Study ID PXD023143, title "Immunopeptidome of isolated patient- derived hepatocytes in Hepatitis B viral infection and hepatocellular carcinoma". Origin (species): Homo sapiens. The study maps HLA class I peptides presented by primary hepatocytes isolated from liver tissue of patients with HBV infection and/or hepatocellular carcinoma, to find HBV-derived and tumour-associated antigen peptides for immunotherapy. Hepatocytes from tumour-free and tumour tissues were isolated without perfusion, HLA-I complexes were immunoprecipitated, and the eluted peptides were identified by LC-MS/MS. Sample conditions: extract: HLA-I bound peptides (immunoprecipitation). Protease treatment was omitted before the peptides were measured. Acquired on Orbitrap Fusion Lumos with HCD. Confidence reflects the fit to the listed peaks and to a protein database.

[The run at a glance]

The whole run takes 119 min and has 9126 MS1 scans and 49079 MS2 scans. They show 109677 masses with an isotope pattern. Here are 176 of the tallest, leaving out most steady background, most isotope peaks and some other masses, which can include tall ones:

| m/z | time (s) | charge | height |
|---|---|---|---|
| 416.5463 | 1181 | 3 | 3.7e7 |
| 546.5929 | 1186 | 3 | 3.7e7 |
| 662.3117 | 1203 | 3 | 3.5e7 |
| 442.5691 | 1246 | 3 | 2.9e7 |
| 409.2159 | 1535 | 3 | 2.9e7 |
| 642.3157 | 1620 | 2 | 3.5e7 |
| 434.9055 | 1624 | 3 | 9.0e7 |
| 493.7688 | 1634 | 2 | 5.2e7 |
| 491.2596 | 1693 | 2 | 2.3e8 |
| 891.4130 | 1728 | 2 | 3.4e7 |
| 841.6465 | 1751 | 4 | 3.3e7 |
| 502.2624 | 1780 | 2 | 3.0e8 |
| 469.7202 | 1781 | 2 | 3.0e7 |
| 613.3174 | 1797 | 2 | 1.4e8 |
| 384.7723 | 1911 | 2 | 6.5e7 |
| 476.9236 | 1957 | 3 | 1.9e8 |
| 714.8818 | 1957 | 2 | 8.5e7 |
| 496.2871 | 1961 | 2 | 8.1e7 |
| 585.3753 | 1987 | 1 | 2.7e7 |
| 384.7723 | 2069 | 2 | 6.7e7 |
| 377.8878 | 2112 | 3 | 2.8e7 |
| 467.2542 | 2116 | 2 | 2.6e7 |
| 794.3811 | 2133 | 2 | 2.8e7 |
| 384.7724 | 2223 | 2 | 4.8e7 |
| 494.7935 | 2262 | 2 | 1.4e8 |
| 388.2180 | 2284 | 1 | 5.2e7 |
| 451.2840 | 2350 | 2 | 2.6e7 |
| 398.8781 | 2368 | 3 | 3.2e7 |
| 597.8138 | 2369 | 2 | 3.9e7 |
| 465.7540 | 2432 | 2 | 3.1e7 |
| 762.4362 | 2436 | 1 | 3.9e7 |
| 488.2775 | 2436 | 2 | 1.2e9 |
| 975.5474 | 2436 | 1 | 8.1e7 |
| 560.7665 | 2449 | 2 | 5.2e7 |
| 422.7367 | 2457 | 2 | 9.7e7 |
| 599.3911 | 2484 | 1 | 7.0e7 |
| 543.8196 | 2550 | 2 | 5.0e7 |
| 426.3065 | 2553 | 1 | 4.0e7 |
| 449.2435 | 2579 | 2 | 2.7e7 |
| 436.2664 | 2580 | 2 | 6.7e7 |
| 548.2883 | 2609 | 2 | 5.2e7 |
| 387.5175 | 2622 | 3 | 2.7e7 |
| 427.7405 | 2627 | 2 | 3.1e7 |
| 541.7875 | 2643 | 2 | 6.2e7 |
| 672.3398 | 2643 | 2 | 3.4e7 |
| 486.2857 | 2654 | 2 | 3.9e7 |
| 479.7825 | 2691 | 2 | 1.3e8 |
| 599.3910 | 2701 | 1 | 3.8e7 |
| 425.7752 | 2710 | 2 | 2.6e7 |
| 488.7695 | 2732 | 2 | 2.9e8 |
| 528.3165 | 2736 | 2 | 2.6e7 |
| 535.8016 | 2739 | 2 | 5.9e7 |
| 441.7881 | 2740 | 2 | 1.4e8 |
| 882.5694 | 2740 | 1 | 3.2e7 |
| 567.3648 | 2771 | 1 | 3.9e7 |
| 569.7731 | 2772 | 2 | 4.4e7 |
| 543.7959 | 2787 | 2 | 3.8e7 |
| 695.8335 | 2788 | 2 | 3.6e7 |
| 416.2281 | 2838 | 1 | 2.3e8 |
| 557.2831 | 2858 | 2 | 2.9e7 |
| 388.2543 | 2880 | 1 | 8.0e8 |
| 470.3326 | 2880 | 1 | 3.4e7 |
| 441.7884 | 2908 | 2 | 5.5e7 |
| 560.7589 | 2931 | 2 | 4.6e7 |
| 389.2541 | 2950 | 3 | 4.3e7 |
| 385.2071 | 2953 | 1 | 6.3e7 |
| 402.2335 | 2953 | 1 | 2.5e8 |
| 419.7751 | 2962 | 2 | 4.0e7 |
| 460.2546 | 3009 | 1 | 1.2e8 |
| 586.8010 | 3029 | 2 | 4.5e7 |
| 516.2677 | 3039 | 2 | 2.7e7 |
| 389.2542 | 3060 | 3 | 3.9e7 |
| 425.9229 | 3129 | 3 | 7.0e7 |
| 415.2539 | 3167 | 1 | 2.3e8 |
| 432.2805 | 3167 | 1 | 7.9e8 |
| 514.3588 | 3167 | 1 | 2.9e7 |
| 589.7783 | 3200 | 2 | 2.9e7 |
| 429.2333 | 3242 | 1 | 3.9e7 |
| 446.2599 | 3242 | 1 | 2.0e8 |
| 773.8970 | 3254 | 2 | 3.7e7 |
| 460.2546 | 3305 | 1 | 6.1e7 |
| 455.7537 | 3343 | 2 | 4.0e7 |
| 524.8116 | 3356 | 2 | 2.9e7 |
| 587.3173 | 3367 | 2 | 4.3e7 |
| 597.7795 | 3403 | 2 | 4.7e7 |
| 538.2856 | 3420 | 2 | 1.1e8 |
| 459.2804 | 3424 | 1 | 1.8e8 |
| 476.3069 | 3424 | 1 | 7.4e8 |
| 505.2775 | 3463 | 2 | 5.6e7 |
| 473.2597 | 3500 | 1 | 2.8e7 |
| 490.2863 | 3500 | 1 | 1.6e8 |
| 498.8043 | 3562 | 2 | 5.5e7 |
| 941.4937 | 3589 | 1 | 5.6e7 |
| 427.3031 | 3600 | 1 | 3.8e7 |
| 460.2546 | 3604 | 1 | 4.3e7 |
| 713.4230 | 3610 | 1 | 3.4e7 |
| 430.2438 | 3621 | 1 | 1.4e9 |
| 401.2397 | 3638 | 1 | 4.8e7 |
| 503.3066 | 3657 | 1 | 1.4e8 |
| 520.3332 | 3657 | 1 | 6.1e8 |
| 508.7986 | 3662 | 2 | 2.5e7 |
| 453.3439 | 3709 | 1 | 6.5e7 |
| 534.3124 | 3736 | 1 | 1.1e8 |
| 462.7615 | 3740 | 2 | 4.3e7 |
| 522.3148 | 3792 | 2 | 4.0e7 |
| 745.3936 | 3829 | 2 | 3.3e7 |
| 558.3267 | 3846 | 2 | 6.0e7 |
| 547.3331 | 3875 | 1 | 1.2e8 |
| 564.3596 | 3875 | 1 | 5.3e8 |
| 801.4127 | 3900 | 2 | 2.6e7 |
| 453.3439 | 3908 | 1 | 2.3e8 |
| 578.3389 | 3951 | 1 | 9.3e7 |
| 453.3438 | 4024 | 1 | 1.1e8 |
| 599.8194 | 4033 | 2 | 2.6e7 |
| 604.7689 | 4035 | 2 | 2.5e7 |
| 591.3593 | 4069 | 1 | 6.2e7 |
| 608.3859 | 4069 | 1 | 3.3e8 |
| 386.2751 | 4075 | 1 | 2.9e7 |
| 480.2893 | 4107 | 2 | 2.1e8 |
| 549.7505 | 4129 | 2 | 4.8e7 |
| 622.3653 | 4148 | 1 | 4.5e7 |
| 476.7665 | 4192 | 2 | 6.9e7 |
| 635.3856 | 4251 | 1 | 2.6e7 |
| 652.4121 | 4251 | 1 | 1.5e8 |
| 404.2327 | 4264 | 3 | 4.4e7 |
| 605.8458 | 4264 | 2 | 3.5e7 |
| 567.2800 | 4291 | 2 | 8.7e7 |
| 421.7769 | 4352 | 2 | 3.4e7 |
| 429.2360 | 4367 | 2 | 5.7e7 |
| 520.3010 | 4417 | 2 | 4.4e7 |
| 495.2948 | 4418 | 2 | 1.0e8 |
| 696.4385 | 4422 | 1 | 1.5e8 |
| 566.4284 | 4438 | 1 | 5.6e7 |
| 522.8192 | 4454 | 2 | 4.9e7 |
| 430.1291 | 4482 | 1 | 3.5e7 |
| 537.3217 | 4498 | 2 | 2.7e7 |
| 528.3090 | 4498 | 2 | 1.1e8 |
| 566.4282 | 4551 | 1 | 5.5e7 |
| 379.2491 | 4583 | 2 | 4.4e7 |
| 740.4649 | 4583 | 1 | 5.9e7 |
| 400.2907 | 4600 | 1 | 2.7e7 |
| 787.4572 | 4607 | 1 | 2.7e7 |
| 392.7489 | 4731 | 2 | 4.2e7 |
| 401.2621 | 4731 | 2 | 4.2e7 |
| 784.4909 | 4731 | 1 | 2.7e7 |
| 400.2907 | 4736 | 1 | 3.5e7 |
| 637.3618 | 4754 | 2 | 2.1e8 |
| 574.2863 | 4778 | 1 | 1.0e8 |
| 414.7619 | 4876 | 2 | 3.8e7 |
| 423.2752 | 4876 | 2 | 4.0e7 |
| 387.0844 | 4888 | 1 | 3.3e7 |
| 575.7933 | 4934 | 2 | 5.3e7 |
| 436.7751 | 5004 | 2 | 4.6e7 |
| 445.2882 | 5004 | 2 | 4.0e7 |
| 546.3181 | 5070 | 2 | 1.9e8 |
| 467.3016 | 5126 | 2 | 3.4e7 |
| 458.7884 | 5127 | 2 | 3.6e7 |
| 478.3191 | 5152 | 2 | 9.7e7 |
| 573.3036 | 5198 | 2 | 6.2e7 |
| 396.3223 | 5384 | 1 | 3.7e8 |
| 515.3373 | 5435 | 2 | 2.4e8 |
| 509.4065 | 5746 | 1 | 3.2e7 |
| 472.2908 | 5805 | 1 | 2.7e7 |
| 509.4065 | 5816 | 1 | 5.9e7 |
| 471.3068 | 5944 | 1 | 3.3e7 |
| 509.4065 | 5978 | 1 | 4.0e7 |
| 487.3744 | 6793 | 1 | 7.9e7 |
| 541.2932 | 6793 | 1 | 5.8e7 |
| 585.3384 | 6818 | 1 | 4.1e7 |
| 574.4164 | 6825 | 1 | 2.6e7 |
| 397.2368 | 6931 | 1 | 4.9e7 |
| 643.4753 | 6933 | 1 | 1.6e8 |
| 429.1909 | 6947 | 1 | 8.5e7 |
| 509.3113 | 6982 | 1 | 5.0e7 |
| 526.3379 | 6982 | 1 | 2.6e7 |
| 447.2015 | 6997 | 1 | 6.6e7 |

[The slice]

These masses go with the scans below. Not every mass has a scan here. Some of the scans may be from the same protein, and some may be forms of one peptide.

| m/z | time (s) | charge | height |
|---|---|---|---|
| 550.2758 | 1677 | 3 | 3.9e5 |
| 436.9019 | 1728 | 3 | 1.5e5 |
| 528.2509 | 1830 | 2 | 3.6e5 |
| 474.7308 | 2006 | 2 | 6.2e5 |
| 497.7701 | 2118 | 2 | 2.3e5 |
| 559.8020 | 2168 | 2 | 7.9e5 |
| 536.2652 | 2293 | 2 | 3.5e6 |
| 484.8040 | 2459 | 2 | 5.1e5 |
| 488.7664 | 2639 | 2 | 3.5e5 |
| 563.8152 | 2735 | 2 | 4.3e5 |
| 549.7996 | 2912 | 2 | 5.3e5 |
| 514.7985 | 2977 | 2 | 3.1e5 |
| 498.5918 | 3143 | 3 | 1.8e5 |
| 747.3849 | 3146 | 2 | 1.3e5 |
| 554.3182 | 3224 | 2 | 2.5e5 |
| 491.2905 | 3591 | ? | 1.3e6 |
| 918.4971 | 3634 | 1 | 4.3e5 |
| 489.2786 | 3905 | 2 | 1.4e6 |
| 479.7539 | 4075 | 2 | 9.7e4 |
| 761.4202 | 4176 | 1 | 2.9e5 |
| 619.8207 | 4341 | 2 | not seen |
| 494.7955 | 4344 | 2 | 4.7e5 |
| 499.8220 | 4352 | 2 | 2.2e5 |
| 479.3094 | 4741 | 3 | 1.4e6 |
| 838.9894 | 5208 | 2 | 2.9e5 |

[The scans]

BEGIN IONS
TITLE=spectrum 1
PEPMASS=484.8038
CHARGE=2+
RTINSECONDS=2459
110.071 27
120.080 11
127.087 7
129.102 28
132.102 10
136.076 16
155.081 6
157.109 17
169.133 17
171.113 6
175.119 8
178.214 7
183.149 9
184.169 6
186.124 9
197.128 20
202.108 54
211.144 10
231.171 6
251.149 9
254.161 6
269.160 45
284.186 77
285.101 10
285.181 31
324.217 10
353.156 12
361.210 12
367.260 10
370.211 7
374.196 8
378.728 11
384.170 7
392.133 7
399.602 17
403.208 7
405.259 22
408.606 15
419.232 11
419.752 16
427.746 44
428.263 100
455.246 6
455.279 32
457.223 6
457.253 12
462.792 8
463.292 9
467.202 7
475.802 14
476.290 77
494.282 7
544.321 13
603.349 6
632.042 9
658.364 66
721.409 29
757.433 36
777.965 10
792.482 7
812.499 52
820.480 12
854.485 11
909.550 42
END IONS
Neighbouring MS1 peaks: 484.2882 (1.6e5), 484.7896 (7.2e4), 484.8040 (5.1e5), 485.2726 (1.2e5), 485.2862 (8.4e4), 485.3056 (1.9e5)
Peak assignments: 132.10 (y1), 231.17 (y2), 254.16 (b2), 361.21 (b6-NH3²⁺), 475.80 (prec-H2O²⁺), 476.29 (prec-NH3²⁺), 494.28 (b4-NH3), 721.41 (b6-NH3), 812.50 (y7), 820.48 (b7-NH3)
Leading candidate: RPTRLNVI, probability 80%

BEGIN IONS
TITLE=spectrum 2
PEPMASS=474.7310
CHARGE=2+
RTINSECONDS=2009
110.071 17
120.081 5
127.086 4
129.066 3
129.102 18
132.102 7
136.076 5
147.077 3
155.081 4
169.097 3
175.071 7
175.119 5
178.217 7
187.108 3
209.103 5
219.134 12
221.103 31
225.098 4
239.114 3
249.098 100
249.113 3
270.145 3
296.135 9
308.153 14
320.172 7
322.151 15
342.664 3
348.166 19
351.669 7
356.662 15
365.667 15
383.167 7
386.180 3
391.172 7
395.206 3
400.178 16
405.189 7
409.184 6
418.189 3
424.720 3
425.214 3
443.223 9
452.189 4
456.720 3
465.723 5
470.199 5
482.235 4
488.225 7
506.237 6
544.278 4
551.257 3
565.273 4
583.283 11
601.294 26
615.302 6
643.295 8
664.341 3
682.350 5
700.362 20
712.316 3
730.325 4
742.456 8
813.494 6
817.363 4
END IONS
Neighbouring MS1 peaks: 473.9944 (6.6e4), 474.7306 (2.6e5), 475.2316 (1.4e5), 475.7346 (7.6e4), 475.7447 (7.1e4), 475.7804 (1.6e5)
Peak assignments: 110.07 (immonium H), 132.10 (y1), 147.08 (internal SS-CO), 175.07 (internal SS), 219.13 (y2), 221.10 (a2), 225.10 (internal HS), 239.11 (internal TH), 249.10 (b2), 296.14 (internal GTH), 320.17 (a3), 322.15 (b6²⁺), 348.17 (b3), 356.66 (b7-H2O²⁺), 365.67 (b7²⁺), 383.17 (internal GTHS), 395.21 (internal HVGT), 400.18 (b8-H2O²⁺), 405.19 (b4), 409.18 (b8²⁺), 425.21 (y4-H2O), 443.22 (y4), 465.72 (prec-H2O²⁺), 488.23 (b5-H2O), 506.24 (b5), 544.28 (y5), 583.28 (y6-H2O), 601.29 (y6), 615.30 (a6), 643.30 (b6), 682.35 (y7-H2O), 700.36 (y7), 712.32 (b7-H2O), 730.33 (b7), 817.36 (b8)
Leading candidate: (-17.03)-QHVGTHSSL, probability 99%
Protein: Alpha-1,3-mannosyl-glycoprotein 4-beta-N-acetylglucosaminyltransferase B (MGAT4B, Q9UQ53)

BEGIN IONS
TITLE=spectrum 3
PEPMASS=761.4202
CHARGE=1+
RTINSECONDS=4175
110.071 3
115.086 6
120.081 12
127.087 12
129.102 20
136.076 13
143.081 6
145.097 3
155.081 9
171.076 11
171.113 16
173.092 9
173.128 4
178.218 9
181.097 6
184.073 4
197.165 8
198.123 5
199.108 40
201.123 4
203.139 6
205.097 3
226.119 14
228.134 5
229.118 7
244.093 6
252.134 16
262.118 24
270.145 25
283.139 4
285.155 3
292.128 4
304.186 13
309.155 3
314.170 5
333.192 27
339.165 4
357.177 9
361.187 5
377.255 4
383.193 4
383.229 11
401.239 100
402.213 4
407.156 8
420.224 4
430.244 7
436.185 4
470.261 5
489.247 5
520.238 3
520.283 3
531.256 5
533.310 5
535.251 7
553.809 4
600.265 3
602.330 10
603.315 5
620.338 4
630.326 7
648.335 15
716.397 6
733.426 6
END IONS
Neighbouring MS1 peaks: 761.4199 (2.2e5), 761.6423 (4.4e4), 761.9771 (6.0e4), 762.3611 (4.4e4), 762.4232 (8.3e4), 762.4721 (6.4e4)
Peak assignments: 120.08 (immonium F), 203.14 (y2), 205.10 (b2), 252.13 (internal PTA-H2O), 262.12 (b3), 270.15 (internal PTA), 304.19 (y3), 333.19 (a4), 361.19 (b4), 383.23 (y4-H2O), 401.24 (y4), 602.33 (a7), 630.33 (b7)
Leading candidate: FGGVPTAL, probability 90%
Protein: Lymphatic vessel endothelial hyaluronic acid receptor 1 (LYVE1, Q9Y5Y7)

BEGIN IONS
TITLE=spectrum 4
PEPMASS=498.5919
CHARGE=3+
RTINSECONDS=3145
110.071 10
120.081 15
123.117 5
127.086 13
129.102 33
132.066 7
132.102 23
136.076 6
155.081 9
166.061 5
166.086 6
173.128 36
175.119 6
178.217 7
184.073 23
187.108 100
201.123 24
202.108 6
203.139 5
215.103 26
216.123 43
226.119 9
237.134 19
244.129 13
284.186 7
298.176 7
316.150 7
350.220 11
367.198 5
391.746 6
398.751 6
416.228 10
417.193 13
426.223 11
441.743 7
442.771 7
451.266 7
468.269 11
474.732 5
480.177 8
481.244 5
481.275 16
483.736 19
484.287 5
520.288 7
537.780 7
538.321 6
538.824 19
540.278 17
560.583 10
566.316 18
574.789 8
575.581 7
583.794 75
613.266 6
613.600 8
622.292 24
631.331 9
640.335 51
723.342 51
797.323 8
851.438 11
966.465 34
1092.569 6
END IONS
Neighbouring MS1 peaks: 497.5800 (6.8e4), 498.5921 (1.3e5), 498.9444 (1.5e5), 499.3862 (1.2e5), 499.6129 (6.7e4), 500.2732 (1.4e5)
Peak assignments: 120.08 (immonium F), 173.13 (internal IS-CO), 175.12 (y1), 187.11 (a2), 201.12 (internal IS), 215.10 (b2), 244.13 (internal DK), 316.15 (internal SID), 426.22 (y7²⁺), 474.73 (y8-H2O²⁺), 483.74 (y8²⁺), 540.28 (y9²⁺), 574.79 (y10-H2O²⁺), 583.79 (y10²⁺), 622.29 (y5), 631.33 (y11-H2O²⁺), 640.34 (y11²⁺), 723.34 (y6), 851.44 (y7), 966.47 (y8)
Leading candidate: DVISIDKTGENFR, probability 99%
Protein: Small ribosomal subunit protein eS4, X isoform (RPS4X, P62701)

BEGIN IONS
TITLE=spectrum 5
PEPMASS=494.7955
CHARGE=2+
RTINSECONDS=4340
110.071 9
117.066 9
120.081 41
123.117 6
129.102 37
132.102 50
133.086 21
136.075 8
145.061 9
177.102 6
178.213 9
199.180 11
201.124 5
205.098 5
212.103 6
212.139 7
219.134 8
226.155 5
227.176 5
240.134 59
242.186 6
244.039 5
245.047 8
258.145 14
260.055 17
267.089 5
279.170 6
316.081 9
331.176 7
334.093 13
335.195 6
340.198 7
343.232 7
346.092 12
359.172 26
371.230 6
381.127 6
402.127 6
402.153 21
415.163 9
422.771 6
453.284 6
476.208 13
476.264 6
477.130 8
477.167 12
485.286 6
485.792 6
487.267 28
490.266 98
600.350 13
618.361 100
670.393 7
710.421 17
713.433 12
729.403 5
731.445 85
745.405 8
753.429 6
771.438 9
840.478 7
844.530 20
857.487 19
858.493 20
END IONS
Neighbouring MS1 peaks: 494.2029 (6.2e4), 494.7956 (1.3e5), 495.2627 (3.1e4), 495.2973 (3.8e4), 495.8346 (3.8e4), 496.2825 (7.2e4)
Peak assignments: 117.07 (a2), 120.08 (immonium F), 132.10 (y1), 145.06 (b2), 177.10 (internal GF-CO), 199.18 (internal LL-CO), 201.12 (internal SL), 205.10 (internal GF), 212.10 (internal PGG), 226.16 (internal KP), 227.18 (internal LL), 240.13 (b3-H2O), 242.19 (internal LK), 258.15 (b3), 279.17 (y2), 340.20 (internal KPGG), 343.23 (a4), 359.17 (internal PGGF), 371.23 (b4), 422.77 (y8²⁺), 485.79 (prec-H2O²⁺), 490.27 (y5), 618.36 (y6), 710.42 (b8), 731.45 (y7), 844.53 (y8), 857.49 (b9), 858.49 (b9 13C)
Leading candidate: GSLLKPGGFL, probability 99%
Protein: Nicotinamide N-methyltransferase (NNMT, P40261)

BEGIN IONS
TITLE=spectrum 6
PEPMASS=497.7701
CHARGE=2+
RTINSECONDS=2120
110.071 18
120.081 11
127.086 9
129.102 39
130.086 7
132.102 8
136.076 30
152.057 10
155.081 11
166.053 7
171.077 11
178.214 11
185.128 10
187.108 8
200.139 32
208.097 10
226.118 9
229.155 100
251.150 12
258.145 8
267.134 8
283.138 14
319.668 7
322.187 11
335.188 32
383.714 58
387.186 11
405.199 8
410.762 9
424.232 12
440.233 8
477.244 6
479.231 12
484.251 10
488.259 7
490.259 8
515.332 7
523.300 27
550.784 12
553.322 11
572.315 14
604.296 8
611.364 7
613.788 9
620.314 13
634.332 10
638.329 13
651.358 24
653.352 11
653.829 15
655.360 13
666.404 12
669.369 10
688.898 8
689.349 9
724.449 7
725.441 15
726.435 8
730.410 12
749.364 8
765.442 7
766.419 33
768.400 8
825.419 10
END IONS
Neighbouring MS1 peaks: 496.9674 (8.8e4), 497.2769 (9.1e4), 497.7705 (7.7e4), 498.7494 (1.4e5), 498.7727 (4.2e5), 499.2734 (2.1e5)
Peak assignments: 110.07 (immonium H), 132.10 (y1), 229.16 (y2), 251.15 (b2), 319.67 (b6²⁺), 322.19 (b3), 620.31 (b6-H2O), 638.33 (b6), 749.36 (b7-NH3)
Leading candidate: LHATSQQPL, probability 90%
Protein: Septin-8 (SEPTIN8, Q92599)

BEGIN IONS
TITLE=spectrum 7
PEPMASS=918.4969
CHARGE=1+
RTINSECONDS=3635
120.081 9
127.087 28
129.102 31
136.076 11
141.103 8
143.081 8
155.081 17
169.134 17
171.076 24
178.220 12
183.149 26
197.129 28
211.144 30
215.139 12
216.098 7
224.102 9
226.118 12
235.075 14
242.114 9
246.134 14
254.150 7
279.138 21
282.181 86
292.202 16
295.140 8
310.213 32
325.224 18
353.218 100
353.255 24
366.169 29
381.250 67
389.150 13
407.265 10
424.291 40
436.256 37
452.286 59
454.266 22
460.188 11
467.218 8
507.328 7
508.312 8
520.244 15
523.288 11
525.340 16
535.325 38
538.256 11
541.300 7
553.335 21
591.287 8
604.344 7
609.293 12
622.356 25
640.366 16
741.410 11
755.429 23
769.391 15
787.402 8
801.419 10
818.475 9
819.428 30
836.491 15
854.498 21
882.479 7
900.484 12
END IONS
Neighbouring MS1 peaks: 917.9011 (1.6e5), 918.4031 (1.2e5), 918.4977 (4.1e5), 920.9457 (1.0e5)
Peak assignments: 169.13 (a2), 197.13 (b2), 215.14 (y2-CH4SO), 279.14 (y2), 282.18 (internal PLA), 310.21 (b3), 353.22 (internal PLAA), 353.26 (a4), 366.17 (y3), 381.25 (b4), 424.29 (a5), 452.29 (b5), 454.27 (internal PLAAT), 467.22 (y4), 520.24 (y5-H2O), 525.34 (a6), 535.33 (b6-H2O), 538.26 (y5), 541.30 (internal PLAATS), 553.34 (b6), 591.29 (y6-H2O), 609.29 (y6), 622.36 (b7-H2O), 640.37 (b7), 755.43 (y8-CH4SO), 769.39 (b8-H2O), 787.40 (b8), 801.42 (y8-H2O), 819.43 (y8), 854.50 (prec-CH4SO), 900.48 (prec-H2O)
Leading candidate: VPLAATSM(+15.99)L, probability 99%
Protein: OCIA domain-containing protein 1 (OCIAD1, Q9NX40)

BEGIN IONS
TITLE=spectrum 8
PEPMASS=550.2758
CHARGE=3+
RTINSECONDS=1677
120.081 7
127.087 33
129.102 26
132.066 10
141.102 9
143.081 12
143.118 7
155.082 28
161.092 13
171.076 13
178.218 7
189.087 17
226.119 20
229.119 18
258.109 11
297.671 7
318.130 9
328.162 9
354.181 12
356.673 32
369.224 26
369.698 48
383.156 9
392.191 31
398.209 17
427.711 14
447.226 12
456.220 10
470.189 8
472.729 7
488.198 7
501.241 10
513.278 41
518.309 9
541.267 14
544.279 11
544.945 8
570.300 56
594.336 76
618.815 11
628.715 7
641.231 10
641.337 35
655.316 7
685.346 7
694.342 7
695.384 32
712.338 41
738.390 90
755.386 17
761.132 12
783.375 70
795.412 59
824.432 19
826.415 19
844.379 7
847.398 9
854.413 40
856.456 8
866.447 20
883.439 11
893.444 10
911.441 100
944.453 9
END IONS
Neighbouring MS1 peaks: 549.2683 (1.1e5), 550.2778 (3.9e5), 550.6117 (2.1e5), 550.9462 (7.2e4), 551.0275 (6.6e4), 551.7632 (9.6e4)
Peak assignments: 143.08 (internal AA), 155.08 (y2-H2O), 328.16 (b7²⁺), 356.67 (b8²⁺), 392.19 (b9²⁺), 427.71 (b10²⁺), 456.22 (b11²⁺), 655.32 (b7), 712.34 (b8), 755.39 (a9), 783.38 (b9), 795.41 (y10), 826.42 (a10), 854.41 (b10), 866.45 (y11), 883.44 (a11), 911.44 (b11)
Leading candidate: AGSPGERGAAGSGGPIGPPG, probability 90%
Protein: Collagen alpha-2(XI) chain (COL11A2, P13942)

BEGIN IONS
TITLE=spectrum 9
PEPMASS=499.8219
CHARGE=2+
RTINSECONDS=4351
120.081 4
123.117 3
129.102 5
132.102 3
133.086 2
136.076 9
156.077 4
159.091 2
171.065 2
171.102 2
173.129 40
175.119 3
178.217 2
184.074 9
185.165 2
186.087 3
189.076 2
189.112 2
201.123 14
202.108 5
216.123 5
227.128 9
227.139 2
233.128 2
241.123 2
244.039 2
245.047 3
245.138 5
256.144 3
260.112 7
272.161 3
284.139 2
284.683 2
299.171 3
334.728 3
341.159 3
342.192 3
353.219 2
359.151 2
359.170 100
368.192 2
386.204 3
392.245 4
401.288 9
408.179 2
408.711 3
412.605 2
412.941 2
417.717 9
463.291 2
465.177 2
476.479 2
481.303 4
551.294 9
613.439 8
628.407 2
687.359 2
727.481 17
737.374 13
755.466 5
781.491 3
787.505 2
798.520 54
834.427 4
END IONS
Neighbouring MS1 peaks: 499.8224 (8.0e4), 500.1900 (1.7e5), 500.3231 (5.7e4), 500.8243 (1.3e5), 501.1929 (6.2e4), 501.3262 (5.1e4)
Peak assignments: 173.13 (a2), 175.12 (y1), 201.12 (b2), 272.16 (b3), 299.17 (internal IAN), 368.19 (b4-H2O), 386.20 (b4), 401.29 (y3), 613.44 (y5), 727.48 (y6), 781.49 (y7-NH3), 798.52 (y7)
Leading candidate: SIANLVILR, probability 99%
Protein: Tubulin delta chain (TUBD1, Q9UJT1)

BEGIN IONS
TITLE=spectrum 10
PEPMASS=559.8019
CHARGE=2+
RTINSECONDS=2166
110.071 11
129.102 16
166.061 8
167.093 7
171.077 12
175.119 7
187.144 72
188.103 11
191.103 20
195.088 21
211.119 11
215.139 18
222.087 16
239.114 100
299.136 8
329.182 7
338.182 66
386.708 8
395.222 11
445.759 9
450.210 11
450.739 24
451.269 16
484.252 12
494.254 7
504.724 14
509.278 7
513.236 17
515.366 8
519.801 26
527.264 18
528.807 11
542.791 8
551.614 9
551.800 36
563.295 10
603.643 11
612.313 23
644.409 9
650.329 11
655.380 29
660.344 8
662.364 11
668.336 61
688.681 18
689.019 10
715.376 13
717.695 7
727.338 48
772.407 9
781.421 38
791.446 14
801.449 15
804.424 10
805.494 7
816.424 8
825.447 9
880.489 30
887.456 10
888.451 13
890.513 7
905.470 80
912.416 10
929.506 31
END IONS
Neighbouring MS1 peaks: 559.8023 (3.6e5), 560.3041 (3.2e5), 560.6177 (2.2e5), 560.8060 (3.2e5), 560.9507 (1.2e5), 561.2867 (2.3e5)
Peak assignments: 110.07 (immonium H), 211.12 (a2), 239.11 (b2), 329.18 (y3-H2O), 338.18 (b3), 386.71 (b7²⁺), 450.21 (internal PSHQ), 450.74 (b8²⁺), 451.27 (b4), 484.25 (y4), 494.25 (b9²⁺), 509.28 (y9²⁺), 650.33 (y6-H2O), 668.34 (y6), 772.41 (b7), 781.42 (y7), 880.49 (y8)
Leading candidate: THVLPSHQSL, probability 99%
Protein: SH3 domain-binding protein 2 (SH3BP2, P78314)

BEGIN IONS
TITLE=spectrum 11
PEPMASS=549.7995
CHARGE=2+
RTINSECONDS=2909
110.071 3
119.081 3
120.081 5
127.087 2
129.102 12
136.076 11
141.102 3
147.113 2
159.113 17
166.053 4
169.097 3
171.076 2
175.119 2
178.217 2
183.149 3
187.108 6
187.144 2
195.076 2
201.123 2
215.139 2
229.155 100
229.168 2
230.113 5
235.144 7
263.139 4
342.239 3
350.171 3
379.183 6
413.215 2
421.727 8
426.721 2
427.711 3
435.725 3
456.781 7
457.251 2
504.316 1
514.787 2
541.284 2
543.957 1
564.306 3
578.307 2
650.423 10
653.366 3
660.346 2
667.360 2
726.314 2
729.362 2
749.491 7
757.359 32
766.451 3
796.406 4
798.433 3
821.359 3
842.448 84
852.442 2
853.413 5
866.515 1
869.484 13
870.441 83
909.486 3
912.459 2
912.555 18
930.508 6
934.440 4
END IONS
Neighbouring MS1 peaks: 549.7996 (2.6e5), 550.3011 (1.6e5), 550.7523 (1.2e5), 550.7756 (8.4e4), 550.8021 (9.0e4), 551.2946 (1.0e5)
Peak assignments: 229.16 (y2), 230.11 (b2), 342.24 (y3), 379.18 (b7²⁺), 426.72 (b8-H2O²⁺), 435.73 (b8²⁺), 457.25 (b4), 541.28 (prec-NH3²⁺), 729.36 (a7), 757.36 (b7), 842.45 (a8), 853.41 (b8-NH3), 869.48 (y8), 870.44 (b8)
Leading candidate: TQAREGNLPL, probability 99%
Protein: Vasorin (VASN, Q6EMK4)
Probably mixed in: SVYVYKVLK (2+, m/z 549.83): 147.11 (y1), 187.11 (b2), 350.17 (b3), 650.42 (y5), 749.49 (y6), 912.56 (y7)

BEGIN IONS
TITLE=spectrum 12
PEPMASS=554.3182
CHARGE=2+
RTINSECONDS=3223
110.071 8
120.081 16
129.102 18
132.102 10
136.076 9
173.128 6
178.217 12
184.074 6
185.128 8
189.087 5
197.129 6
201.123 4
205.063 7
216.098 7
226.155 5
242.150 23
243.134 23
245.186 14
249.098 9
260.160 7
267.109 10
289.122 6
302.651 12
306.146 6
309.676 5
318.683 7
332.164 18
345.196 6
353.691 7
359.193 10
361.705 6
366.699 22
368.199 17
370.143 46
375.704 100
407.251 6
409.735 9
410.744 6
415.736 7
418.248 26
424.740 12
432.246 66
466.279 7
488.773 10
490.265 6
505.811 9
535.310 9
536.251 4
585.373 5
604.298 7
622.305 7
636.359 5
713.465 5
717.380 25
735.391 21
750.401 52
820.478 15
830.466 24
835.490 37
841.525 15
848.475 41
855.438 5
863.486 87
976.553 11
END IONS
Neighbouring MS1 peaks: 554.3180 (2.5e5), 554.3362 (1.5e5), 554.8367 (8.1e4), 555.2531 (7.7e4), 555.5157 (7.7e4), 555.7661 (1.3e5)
Peak assignments: 110.07 (immonium H), 132.10 (y1), 242.15 (y2-H2O), 243.13 (y2-NH3), 249.10 (b2-H2O), 260.16 (y2), 267.11 (b2), 302.65 (b5-H2O²⁺), 359.19 (b6-H2O²⁺), 368.20 (b6²⁺), 415.74 (b7-H2O²⁺), 424.74 (b7²⁺), 488.77 (b8²⁺), 604.30 (b5-H2O), 622.31 (b5), 713.47 (y6), 717.38 (b6-H2O), 735.39 (b6), 820.48 (a7), 830.47 (b7-H2O), 841.53 (y7), 848.48 (b7)
Leading candidate: EHQRALIQL, probability 99%
Protein: Integrator complex subunit 10 (INTS10, Q9NVR2)

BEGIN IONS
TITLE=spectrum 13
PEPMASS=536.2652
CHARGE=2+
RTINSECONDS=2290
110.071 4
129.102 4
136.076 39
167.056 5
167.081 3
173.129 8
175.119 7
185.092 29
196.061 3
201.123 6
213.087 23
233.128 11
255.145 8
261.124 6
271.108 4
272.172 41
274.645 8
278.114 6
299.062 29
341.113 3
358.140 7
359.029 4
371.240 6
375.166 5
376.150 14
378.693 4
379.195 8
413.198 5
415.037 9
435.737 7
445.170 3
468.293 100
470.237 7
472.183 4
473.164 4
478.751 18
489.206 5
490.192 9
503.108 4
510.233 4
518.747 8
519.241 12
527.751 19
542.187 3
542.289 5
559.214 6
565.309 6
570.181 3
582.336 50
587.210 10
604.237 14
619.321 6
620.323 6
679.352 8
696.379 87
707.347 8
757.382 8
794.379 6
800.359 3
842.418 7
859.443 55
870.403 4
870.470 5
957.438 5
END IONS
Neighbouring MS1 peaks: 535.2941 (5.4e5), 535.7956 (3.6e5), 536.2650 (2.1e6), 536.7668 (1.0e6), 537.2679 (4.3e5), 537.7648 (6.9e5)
Peak assignments: 136.08 (immonium Y), 175.12 (y1), 185.09 (a2), 213.09 (b2), 233.13 (internal PY-CO), 255.15 (y2-NH3), 261.12 (internal PY), 272.17 (y2), 278.11 (internal YN), 358.14 (b3-H2O), 371.24 (y3), 375.17 (internal PYN), 376.15 (b3), 468.29 (y4), 470.24 (y8-NH3²⁺), 472.18 (b4-H2O), 473.16 (b4-NH3), 478.75 (y8²⁺), 489.21 (internal PYNN), 490.19 (b4), 527.75 (prec-NH3²⁺), 565.31 (y5-NH3), 582.34 (y5), 587.21 (b5-NH3), 604.24 (b5), 679.35 (y6-NH3), 696.38 (y6), 800.36 (b7), 842.42 (y7-NH3), 859.44 (y7)
Leading candidate: DPYNNPVPR, probability 99%
Protein: Aquaporin-3 (AQP3, Q92482)

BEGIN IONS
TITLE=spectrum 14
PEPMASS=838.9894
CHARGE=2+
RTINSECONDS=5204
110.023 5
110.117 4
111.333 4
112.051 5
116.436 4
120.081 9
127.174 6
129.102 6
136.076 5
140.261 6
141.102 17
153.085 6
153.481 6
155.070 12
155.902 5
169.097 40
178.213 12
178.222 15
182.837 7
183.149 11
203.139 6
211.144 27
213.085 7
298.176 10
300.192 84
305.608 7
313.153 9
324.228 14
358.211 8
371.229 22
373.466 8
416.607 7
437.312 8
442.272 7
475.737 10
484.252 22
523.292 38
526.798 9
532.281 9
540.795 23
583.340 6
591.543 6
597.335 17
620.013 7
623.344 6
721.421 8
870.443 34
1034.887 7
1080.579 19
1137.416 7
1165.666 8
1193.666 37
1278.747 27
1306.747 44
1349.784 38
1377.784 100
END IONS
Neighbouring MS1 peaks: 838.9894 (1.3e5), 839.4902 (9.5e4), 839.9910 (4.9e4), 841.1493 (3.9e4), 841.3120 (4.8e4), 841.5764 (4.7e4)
Peak assignments: 141.10 (internal AP-CO), 169.10 (internal AP), 183.15 (internal LP-CO), 203.14 (y2), 211.14 (internal LP), 213.09 (b2-NH3), 300.19 (y3), 324.23 (internal LPL), 371.23 (y4), 437.31 (internal LPLL), 475.74 (b9-NH3²⁺), 484.25 (b9²⁺), 532.28 (b10-NH3²⁺), 540.80 (b10²⁺), 597.34 (b11²⁺), 870.44 (b8), 1080.58 (b10), 1165.67 (a11), 1193.67 (b11), 1278.75 (a12), 1306.75 (b12), 1349.78 (a13), 1377.78 (b13)
Leading candidate: TQAREGNLPLLIAPAL, probability 90%
Protein: Vasorin (VASN, Q6EMK4)

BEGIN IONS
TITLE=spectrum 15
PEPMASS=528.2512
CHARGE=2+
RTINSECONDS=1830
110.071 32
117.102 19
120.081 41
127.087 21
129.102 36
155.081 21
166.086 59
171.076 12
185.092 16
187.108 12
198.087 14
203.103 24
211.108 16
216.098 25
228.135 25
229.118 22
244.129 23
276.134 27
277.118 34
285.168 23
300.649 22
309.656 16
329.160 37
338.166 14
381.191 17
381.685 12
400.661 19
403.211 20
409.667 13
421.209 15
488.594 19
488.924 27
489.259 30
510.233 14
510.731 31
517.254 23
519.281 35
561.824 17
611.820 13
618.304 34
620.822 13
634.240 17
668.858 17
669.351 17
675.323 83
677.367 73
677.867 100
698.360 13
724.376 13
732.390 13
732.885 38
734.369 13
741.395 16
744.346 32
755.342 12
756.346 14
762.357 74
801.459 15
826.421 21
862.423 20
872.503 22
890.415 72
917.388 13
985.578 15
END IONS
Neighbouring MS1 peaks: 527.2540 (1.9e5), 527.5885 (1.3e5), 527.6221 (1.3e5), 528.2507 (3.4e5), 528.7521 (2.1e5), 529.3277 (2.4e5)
Peak assignments: 120.08 (immonium F), 166.09 (y1), 276.13 (y2-H2O), 277.12 (y2-NH3), 300.65 (b5-H2O²⁺), 309.66 (b5²⁺), 329.16 (b6-H2O²⁺), 338.17 (b6²⁺), 381.69 (b7²⁺), 403.21 (b3), 489.26 (a4), 517.25 (b4), 618.30 (b5), 675.32 (b6), 698.36 (b7-CH4SO), 744.35 (b7-H2O), 762.36 (b7), 826.42 (b8-CH4SO), 862.42 (a8), 890.42 (b8)
Leading candidate: RVM(+15.99)NTGSQF, probability 99%
Protein: Sec1 family domain-containing protein 1 (SCFD1, Q8WVM8)

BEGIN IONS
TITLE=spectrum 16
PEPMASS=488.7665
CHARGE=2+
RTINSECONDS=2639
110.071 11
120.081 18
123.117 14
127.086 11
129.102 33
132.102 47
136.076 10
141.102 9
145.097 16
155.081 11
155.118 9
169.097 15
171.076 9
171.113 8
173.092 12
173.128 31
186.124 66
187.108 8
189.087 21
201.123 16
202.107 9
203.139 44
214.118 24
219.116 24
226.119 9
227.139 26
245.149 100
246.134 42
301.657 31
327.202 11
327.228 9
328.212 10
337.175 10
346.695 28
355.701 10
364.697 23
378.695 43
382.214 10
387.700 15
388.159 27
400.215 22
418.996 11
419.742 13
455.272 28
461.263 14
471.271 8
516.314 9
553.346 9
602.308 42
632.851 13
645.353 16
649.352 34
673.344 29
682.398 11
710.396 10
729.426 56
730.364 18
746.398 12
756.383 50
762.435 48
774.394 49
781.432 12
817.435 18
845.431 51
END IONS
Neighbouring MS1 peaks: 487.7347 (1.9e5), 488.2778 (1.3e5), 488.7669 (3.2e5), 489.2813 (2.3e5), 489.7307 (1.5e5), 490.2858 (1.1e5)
Peak assignments: 132.10 (y1), 203.14 (y2), 301.66 (b5²⁺), 337.18 (b6²⁺), 378.70 (b7-H2O²⁺), 387.70 (b7²⁺), 455.27 (b4), 602.31 (b5), 645.35 (a6), 673.34 (b6), 710.40 (b7-CH4SO), 746.40 (a7), 756.38 (b7-H2O), 774.39 (b7), 781.43 (b8-CH4SO), 817.44 (a8), 845.43 (b8)
Leading candidate: NRLAM(+15.99)ATAL, probability 99%
Protein: Transforming growth factor beta activator LRRC32 (LRRC32, Q14392)

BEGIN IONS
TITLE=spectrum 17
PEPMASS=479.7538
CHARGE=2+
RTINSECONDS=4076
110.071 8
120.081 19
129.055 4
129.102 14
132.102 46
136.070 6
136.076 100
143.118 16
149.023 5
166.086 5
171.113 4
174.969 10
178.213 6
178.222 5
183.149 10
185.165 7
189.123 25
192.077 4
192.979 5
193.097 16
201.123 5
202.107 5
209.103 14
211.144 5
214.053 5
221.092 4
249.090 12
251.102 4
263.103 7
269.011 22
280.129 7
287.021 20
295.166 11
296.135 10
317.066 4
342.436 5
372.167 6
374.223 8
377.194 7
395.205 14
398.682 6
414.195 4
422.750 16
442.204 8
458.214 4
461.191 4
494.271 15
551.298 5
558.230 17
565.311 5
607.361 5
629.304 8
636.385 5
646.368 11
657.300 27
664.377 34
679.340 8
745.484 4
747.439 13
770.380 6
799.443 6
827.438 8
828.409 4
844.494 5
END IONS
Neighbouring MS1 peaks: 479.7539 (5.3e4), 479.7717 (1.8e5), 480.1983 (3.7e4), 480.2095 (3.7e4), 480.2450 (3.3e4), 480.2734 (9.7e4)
Peak assignments: 110.07 (immonium H), 132.10 (y1), 136.08 (immonium Y), 171.11 (y2-H2O), 189.12 (y2), 209.10 (b2), 372.17 (b3), 558.23 (b5), 629.30 (a6), 657.30 (b6), 770.38 (b7)
Leading candidate: AHYADVLGL, probability 99%
Protein: Helicase-like transcription factor (HLTF, Q14527)

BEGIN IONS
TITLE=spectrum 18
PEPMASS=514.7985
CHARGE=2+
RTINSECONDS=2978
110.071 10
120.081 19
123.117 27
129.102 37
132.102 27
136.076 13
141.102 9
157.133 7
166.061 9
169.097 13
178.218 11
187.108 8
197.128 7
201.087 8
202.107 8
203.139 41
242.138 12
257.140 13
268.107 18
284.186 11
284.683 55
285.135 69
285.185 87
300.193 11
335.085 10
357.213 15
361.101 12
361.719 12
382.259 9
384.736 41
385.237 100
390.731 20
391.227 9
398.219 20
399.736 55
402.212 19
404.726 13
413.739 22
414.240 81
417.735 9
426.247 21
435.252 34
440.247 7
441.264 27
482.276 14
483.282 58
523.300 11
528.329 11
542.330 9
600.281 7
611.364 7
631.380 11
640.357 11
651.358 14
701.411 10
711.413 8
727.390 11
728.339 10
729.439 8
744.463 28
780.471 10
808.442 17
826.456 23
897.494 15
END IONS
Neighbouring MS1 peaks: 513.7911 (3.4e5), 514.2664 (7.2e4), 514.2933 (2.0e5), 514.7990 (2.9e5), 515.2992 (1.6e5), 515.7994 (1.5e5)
Peak assignments: 110.07 (immonium H), 120.08 (immonium F), 132.10 (y1), 203.14 (y2), 257.14 (a2), 285.14 (b2), 398.22 (b3), 404.73 (b7-H2O²⁺), 440.25 (b8-H2O²⁺), 441.26 (y8²⁺), 631.38 (y6), 640.36 (b5), 727.39 (b6), 744.46 (y7), 808.44 (b7-H2O), 826.46 (b7), 897.49 (b8)
Leading candidate: FHIKNSVAL, probability 99%
Protein: Adhesion G protein-coupled receptor A2 (ADGRA2, Q96PE1)

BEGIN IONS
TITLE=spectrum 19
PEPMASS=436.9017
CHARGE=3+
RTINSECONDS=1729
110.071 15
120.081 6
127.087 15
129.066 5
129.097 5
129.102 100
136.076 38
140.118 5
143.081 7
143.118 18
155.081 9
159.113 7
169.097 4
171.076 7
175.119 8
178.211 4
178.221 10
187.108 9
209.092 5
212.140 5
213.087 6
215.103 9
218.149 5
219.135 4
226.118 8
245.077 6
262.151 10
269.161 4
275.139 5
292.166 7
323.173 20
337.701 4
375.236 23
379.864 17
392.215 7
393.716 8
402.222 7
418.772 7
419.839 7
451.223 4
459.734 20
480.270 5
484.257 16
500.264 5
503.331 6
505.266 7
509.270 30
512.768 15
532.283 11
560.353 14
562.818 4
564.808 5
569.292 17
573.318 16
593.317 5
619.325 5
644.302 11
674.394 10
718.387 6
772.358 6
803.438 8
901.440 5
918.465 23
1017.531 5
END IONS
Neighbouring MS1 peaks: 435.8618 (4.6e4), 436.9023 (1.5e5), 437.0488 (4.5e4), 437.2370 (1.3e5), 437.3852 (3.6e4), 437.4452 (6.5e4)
Peak assignments: 136.08 (immonium Y), 175.12 (y1), 262.15 (y2), 275.14 (b2-NH3), 292.17 (b2), 337.70 (y6²⁺), 375.24 (y3), 402.22 (y7²⁺), 451.22 (y8-NH3²⁺), 459.73 (y8²⁺), 500.26 (y9-H2O²⁺), 503.33 (y4), 509.27 (y9²⁺), 560.35 (y5), 564.81 (y10-NH3²⁺), 573.32 (y10²⁺), 674.39 (y6), 803.44 (y7), 901.44 (y8-NH3), 918.47 (y8), 1017.53 (y9)
Leading candidate: YKVDENGKISR, probability 99%
Protein: Ubiquitin-ribosomal protein eS31 fusion protein (RPS27A, P62979)

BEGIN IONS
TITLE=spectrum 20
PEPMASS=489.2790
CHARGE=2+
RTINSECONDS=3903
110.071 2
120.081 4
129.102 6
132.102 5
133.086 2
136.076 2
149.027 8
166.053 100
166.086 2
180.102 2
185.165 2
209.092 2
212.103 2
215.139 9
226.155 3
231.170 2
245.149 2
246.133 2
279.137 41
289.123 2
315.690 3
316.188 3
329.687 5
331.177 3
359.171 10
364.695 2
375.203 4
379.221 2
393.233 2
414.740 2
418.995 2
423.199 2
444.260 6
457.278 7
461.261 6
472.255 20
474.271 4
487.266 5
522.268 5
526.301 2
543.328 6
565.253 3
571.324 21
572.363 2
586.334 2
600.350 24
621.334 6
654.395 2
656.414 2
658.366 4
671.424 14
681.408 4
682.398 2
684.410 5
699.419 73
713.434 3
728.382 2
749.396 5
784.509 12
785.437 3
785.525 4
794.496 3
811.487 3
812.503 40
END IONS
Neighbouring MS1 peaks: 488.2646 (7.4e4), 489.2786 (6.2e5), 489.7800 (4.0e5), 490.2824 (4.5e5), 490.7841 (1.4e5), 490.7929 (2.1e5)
Peak assignments: 120.08 (immonium F), 166.05 (y1), 212.10 (internal PGG), 215.14 (y2-CH4SO), 226.16 (b2), 279.14 (y2), 359.17 (internal PGGF), 375.20 (internal GGFL), 457.28 (prec-CH4SO²⁺), 472.26 (internal PGGFL), 487.27 (b5), 571.32 (internal PGGFLV), 600.35 (b6), 671.42 (a7), 681.41 (b7-H2O), 682.40 (b7-NH3), 699.42 (b7), 784.51 (a8), 794.50 (b8-H2O), 812.50 (b8)
Leading candidate: KPGGFLVIM(+15.99), probability 99%
Protein: Nicotinamide N-methyltransferase (NNMT, P40261)

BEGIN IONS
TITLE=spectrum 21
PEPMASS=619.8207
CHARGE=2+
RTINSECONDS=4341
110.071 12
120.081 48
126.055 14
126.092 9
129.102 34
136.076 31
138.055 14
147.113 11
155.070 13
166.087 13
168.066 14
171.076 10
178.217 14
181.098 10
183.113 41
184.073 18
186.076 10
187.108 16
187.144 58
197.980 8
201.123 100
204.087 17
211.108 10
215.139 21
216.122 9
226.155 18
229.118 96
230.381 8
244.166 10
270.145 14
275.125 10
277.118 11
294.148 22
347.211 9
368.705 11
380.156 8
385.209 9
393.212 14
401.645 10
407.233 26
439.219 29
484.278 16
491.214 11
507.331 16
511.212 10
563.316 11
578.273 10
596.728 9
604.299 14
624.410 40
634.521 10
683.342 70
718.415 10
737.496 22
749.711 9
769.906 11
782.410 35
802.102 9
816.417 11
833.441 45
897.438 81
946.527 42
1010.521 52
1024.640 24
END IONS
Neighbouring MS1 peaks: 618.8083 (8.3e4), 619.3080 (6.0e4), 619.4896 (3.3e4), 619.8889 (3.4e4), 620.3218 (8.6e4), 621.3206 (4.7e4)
Peak assignments: 120.08 (immonium F), 129.10 (y1-H2O), 147.11 (y1), 201.12 (a2), 211.11 (b2-H2O), 229.12 (b2), 277.12 (y2-NH3), 294.15 (y2), 407.23 (y3), 439.22 (b4-H2O), 491.21 (internal DVFE), 683.34 (y5), 718.42 (y6-CH4SO), 782.41 (y6), 833.44 (y7-CH4SO), 897.44 (y7), 946.53 (y8-CH4SO), 1010.52 (y8)
Leading candidate: EVIDVFEIM(+15.99)K, probability 99%
Protein: Mitochondrial ribonuclease P catalytic subunit (PRORP, O15091)

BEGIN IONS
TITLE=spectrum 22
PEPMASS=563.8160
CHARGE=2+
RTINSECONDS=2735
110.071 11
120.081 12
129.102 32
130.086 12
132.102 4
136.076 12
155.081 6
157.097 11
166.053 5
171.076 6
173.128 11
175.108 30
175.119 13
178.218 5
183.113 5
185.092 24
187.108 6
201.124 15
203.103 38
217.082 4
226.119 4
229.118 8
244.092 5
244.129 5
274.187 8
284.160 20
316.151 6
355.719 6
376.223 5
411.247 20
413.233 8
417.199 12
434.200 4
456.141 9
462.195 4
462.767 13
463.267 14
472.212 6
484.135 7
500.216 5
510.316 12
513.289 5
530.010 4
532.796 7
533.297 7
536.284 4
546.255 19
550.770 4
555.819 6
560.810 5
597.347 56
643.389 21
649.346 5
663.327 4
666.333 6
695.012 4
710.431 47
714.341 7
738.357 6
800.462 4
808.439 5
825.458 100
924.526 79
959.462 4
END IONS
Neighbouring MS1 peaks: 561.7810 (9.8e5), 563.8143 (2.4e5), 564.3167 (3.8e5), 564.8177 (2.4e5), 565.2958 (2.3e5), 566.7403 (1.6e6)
Peak assignments: 110.07 (immonium H), 173.13 (internal TV-CO), 175.11 (a2), 175.12 (y1), 183.11 (internal TV-H2O), 185.09 (b2-H2O), 187.11 (internal SV), 201.12 (internal TV), 203.10 (b2), 229.12 (internal DL), 274.19 (y2), 284.16 (b3-H2O), 316.15 (internal TVD), 355.72 (y6²⁺), 411.25 (y3), 413.23 (y7²⁺), 417.20 (b4), 462.77 (y8²⁺), 463.27 (y8²⁺ 13C), 510.32 (y4), 513.29 (y9²⁺), 597.35 (y5), 710.43 (y6), 808.44 (y7-NH3), 825.46 (y7), 924.53 (y8)
Leading candidate: TTVDLSVHVR, probability 99%
Protein: Intermembrane lipid transfer protein VPS13C (VPS13C, Q709C8)

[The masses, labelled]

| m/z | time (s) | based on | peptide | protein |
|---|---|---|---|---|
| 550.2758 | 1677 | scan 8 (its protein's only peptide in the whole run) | AGSPGERGAAGSGGPIGPPG | COL11A2 (rests on one peptide) |
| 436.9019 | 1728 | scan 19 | YKVDENGKISR | RPS27A |
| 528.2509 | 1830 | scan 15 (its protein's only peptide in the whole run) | RVM(+15.99)NTGSQF | SCFD1 (rests on one peptide) |
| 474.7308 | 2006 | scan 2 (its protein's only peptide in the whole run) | (-17.03)-QHVGTHSSL | MGAT4B (rests on one peptide) |
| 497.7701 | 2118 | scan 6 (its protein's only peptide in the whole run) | LHATSQQPL | SEPTIN8 (rests on one peptide) |
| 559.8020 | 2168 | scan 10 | THVLPSHQSL | SH3BP2 |
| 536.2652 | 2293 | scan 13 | DPYNNPVPR | AQP3 |
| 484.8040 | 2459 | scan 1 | RPTRLNVI (uncertain) | - |
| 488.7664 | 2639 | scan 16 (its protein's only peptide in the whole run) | NRLAM(+15.99)ATAL | LRRC32 (rests on one peptide) |
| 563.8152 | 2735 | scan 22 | TTVDLSVHVR | VPS13C |
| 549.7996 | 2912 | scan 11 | TQAREGNLPL | VASN |
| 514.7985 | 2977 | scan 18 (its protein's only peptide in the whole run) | FHIKNSVAL | ADGRA2 (rests on one peptide) |
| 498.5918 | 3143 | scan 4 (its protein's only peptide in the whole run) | DVISIDKTGENFR | RPS4X (rests on one peptide) |
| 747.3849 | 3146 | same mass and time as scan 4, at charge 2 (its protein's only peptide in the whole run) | DVISIDKTGENFR | RPS4X (rests on one peptide) |
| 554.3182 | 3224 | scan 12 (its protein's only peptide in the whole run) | EHQRALIQL | INTS10 (rests on one peptide) |
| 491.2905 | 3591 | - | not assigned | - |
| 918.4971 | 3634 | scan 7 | VPLAATSM(+15.99)L | OCIAD1 |
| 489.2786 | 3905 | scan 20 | KPGGFLVIM(+15.99) | NNMT |
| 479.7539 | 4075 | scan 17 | AHYADVLGL | HLTF |
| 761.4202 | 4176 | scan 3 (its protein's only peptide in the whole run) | FGGVPTAL | LYVE1 (rests on one peptide) |
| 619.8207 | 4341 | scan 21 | EVIDVFEIM(+15.99)K | PRORP |
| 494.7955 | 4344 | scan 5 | GSLLKPGGFL | NNMT |
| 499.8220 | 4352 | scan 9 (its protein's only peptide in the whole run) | SIANLVILR | TUBD1 (rests on one peptide) |
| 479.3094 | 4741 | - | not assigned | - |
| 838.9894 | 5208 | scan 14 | TQAREGNLPLLIAPAL | VASN |

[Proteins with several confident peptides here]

- Scans 5 and 20: 2 peptides of Nicotinamide N-methyltransferase (NNMT, P40261). These scans cover residues 184-196 of its 264 residues.
- Scans 11 and 14: 2 peptides of Vasorin (VASN, Q6EMK4). These scans cover residues 567-582 of its 673 residues.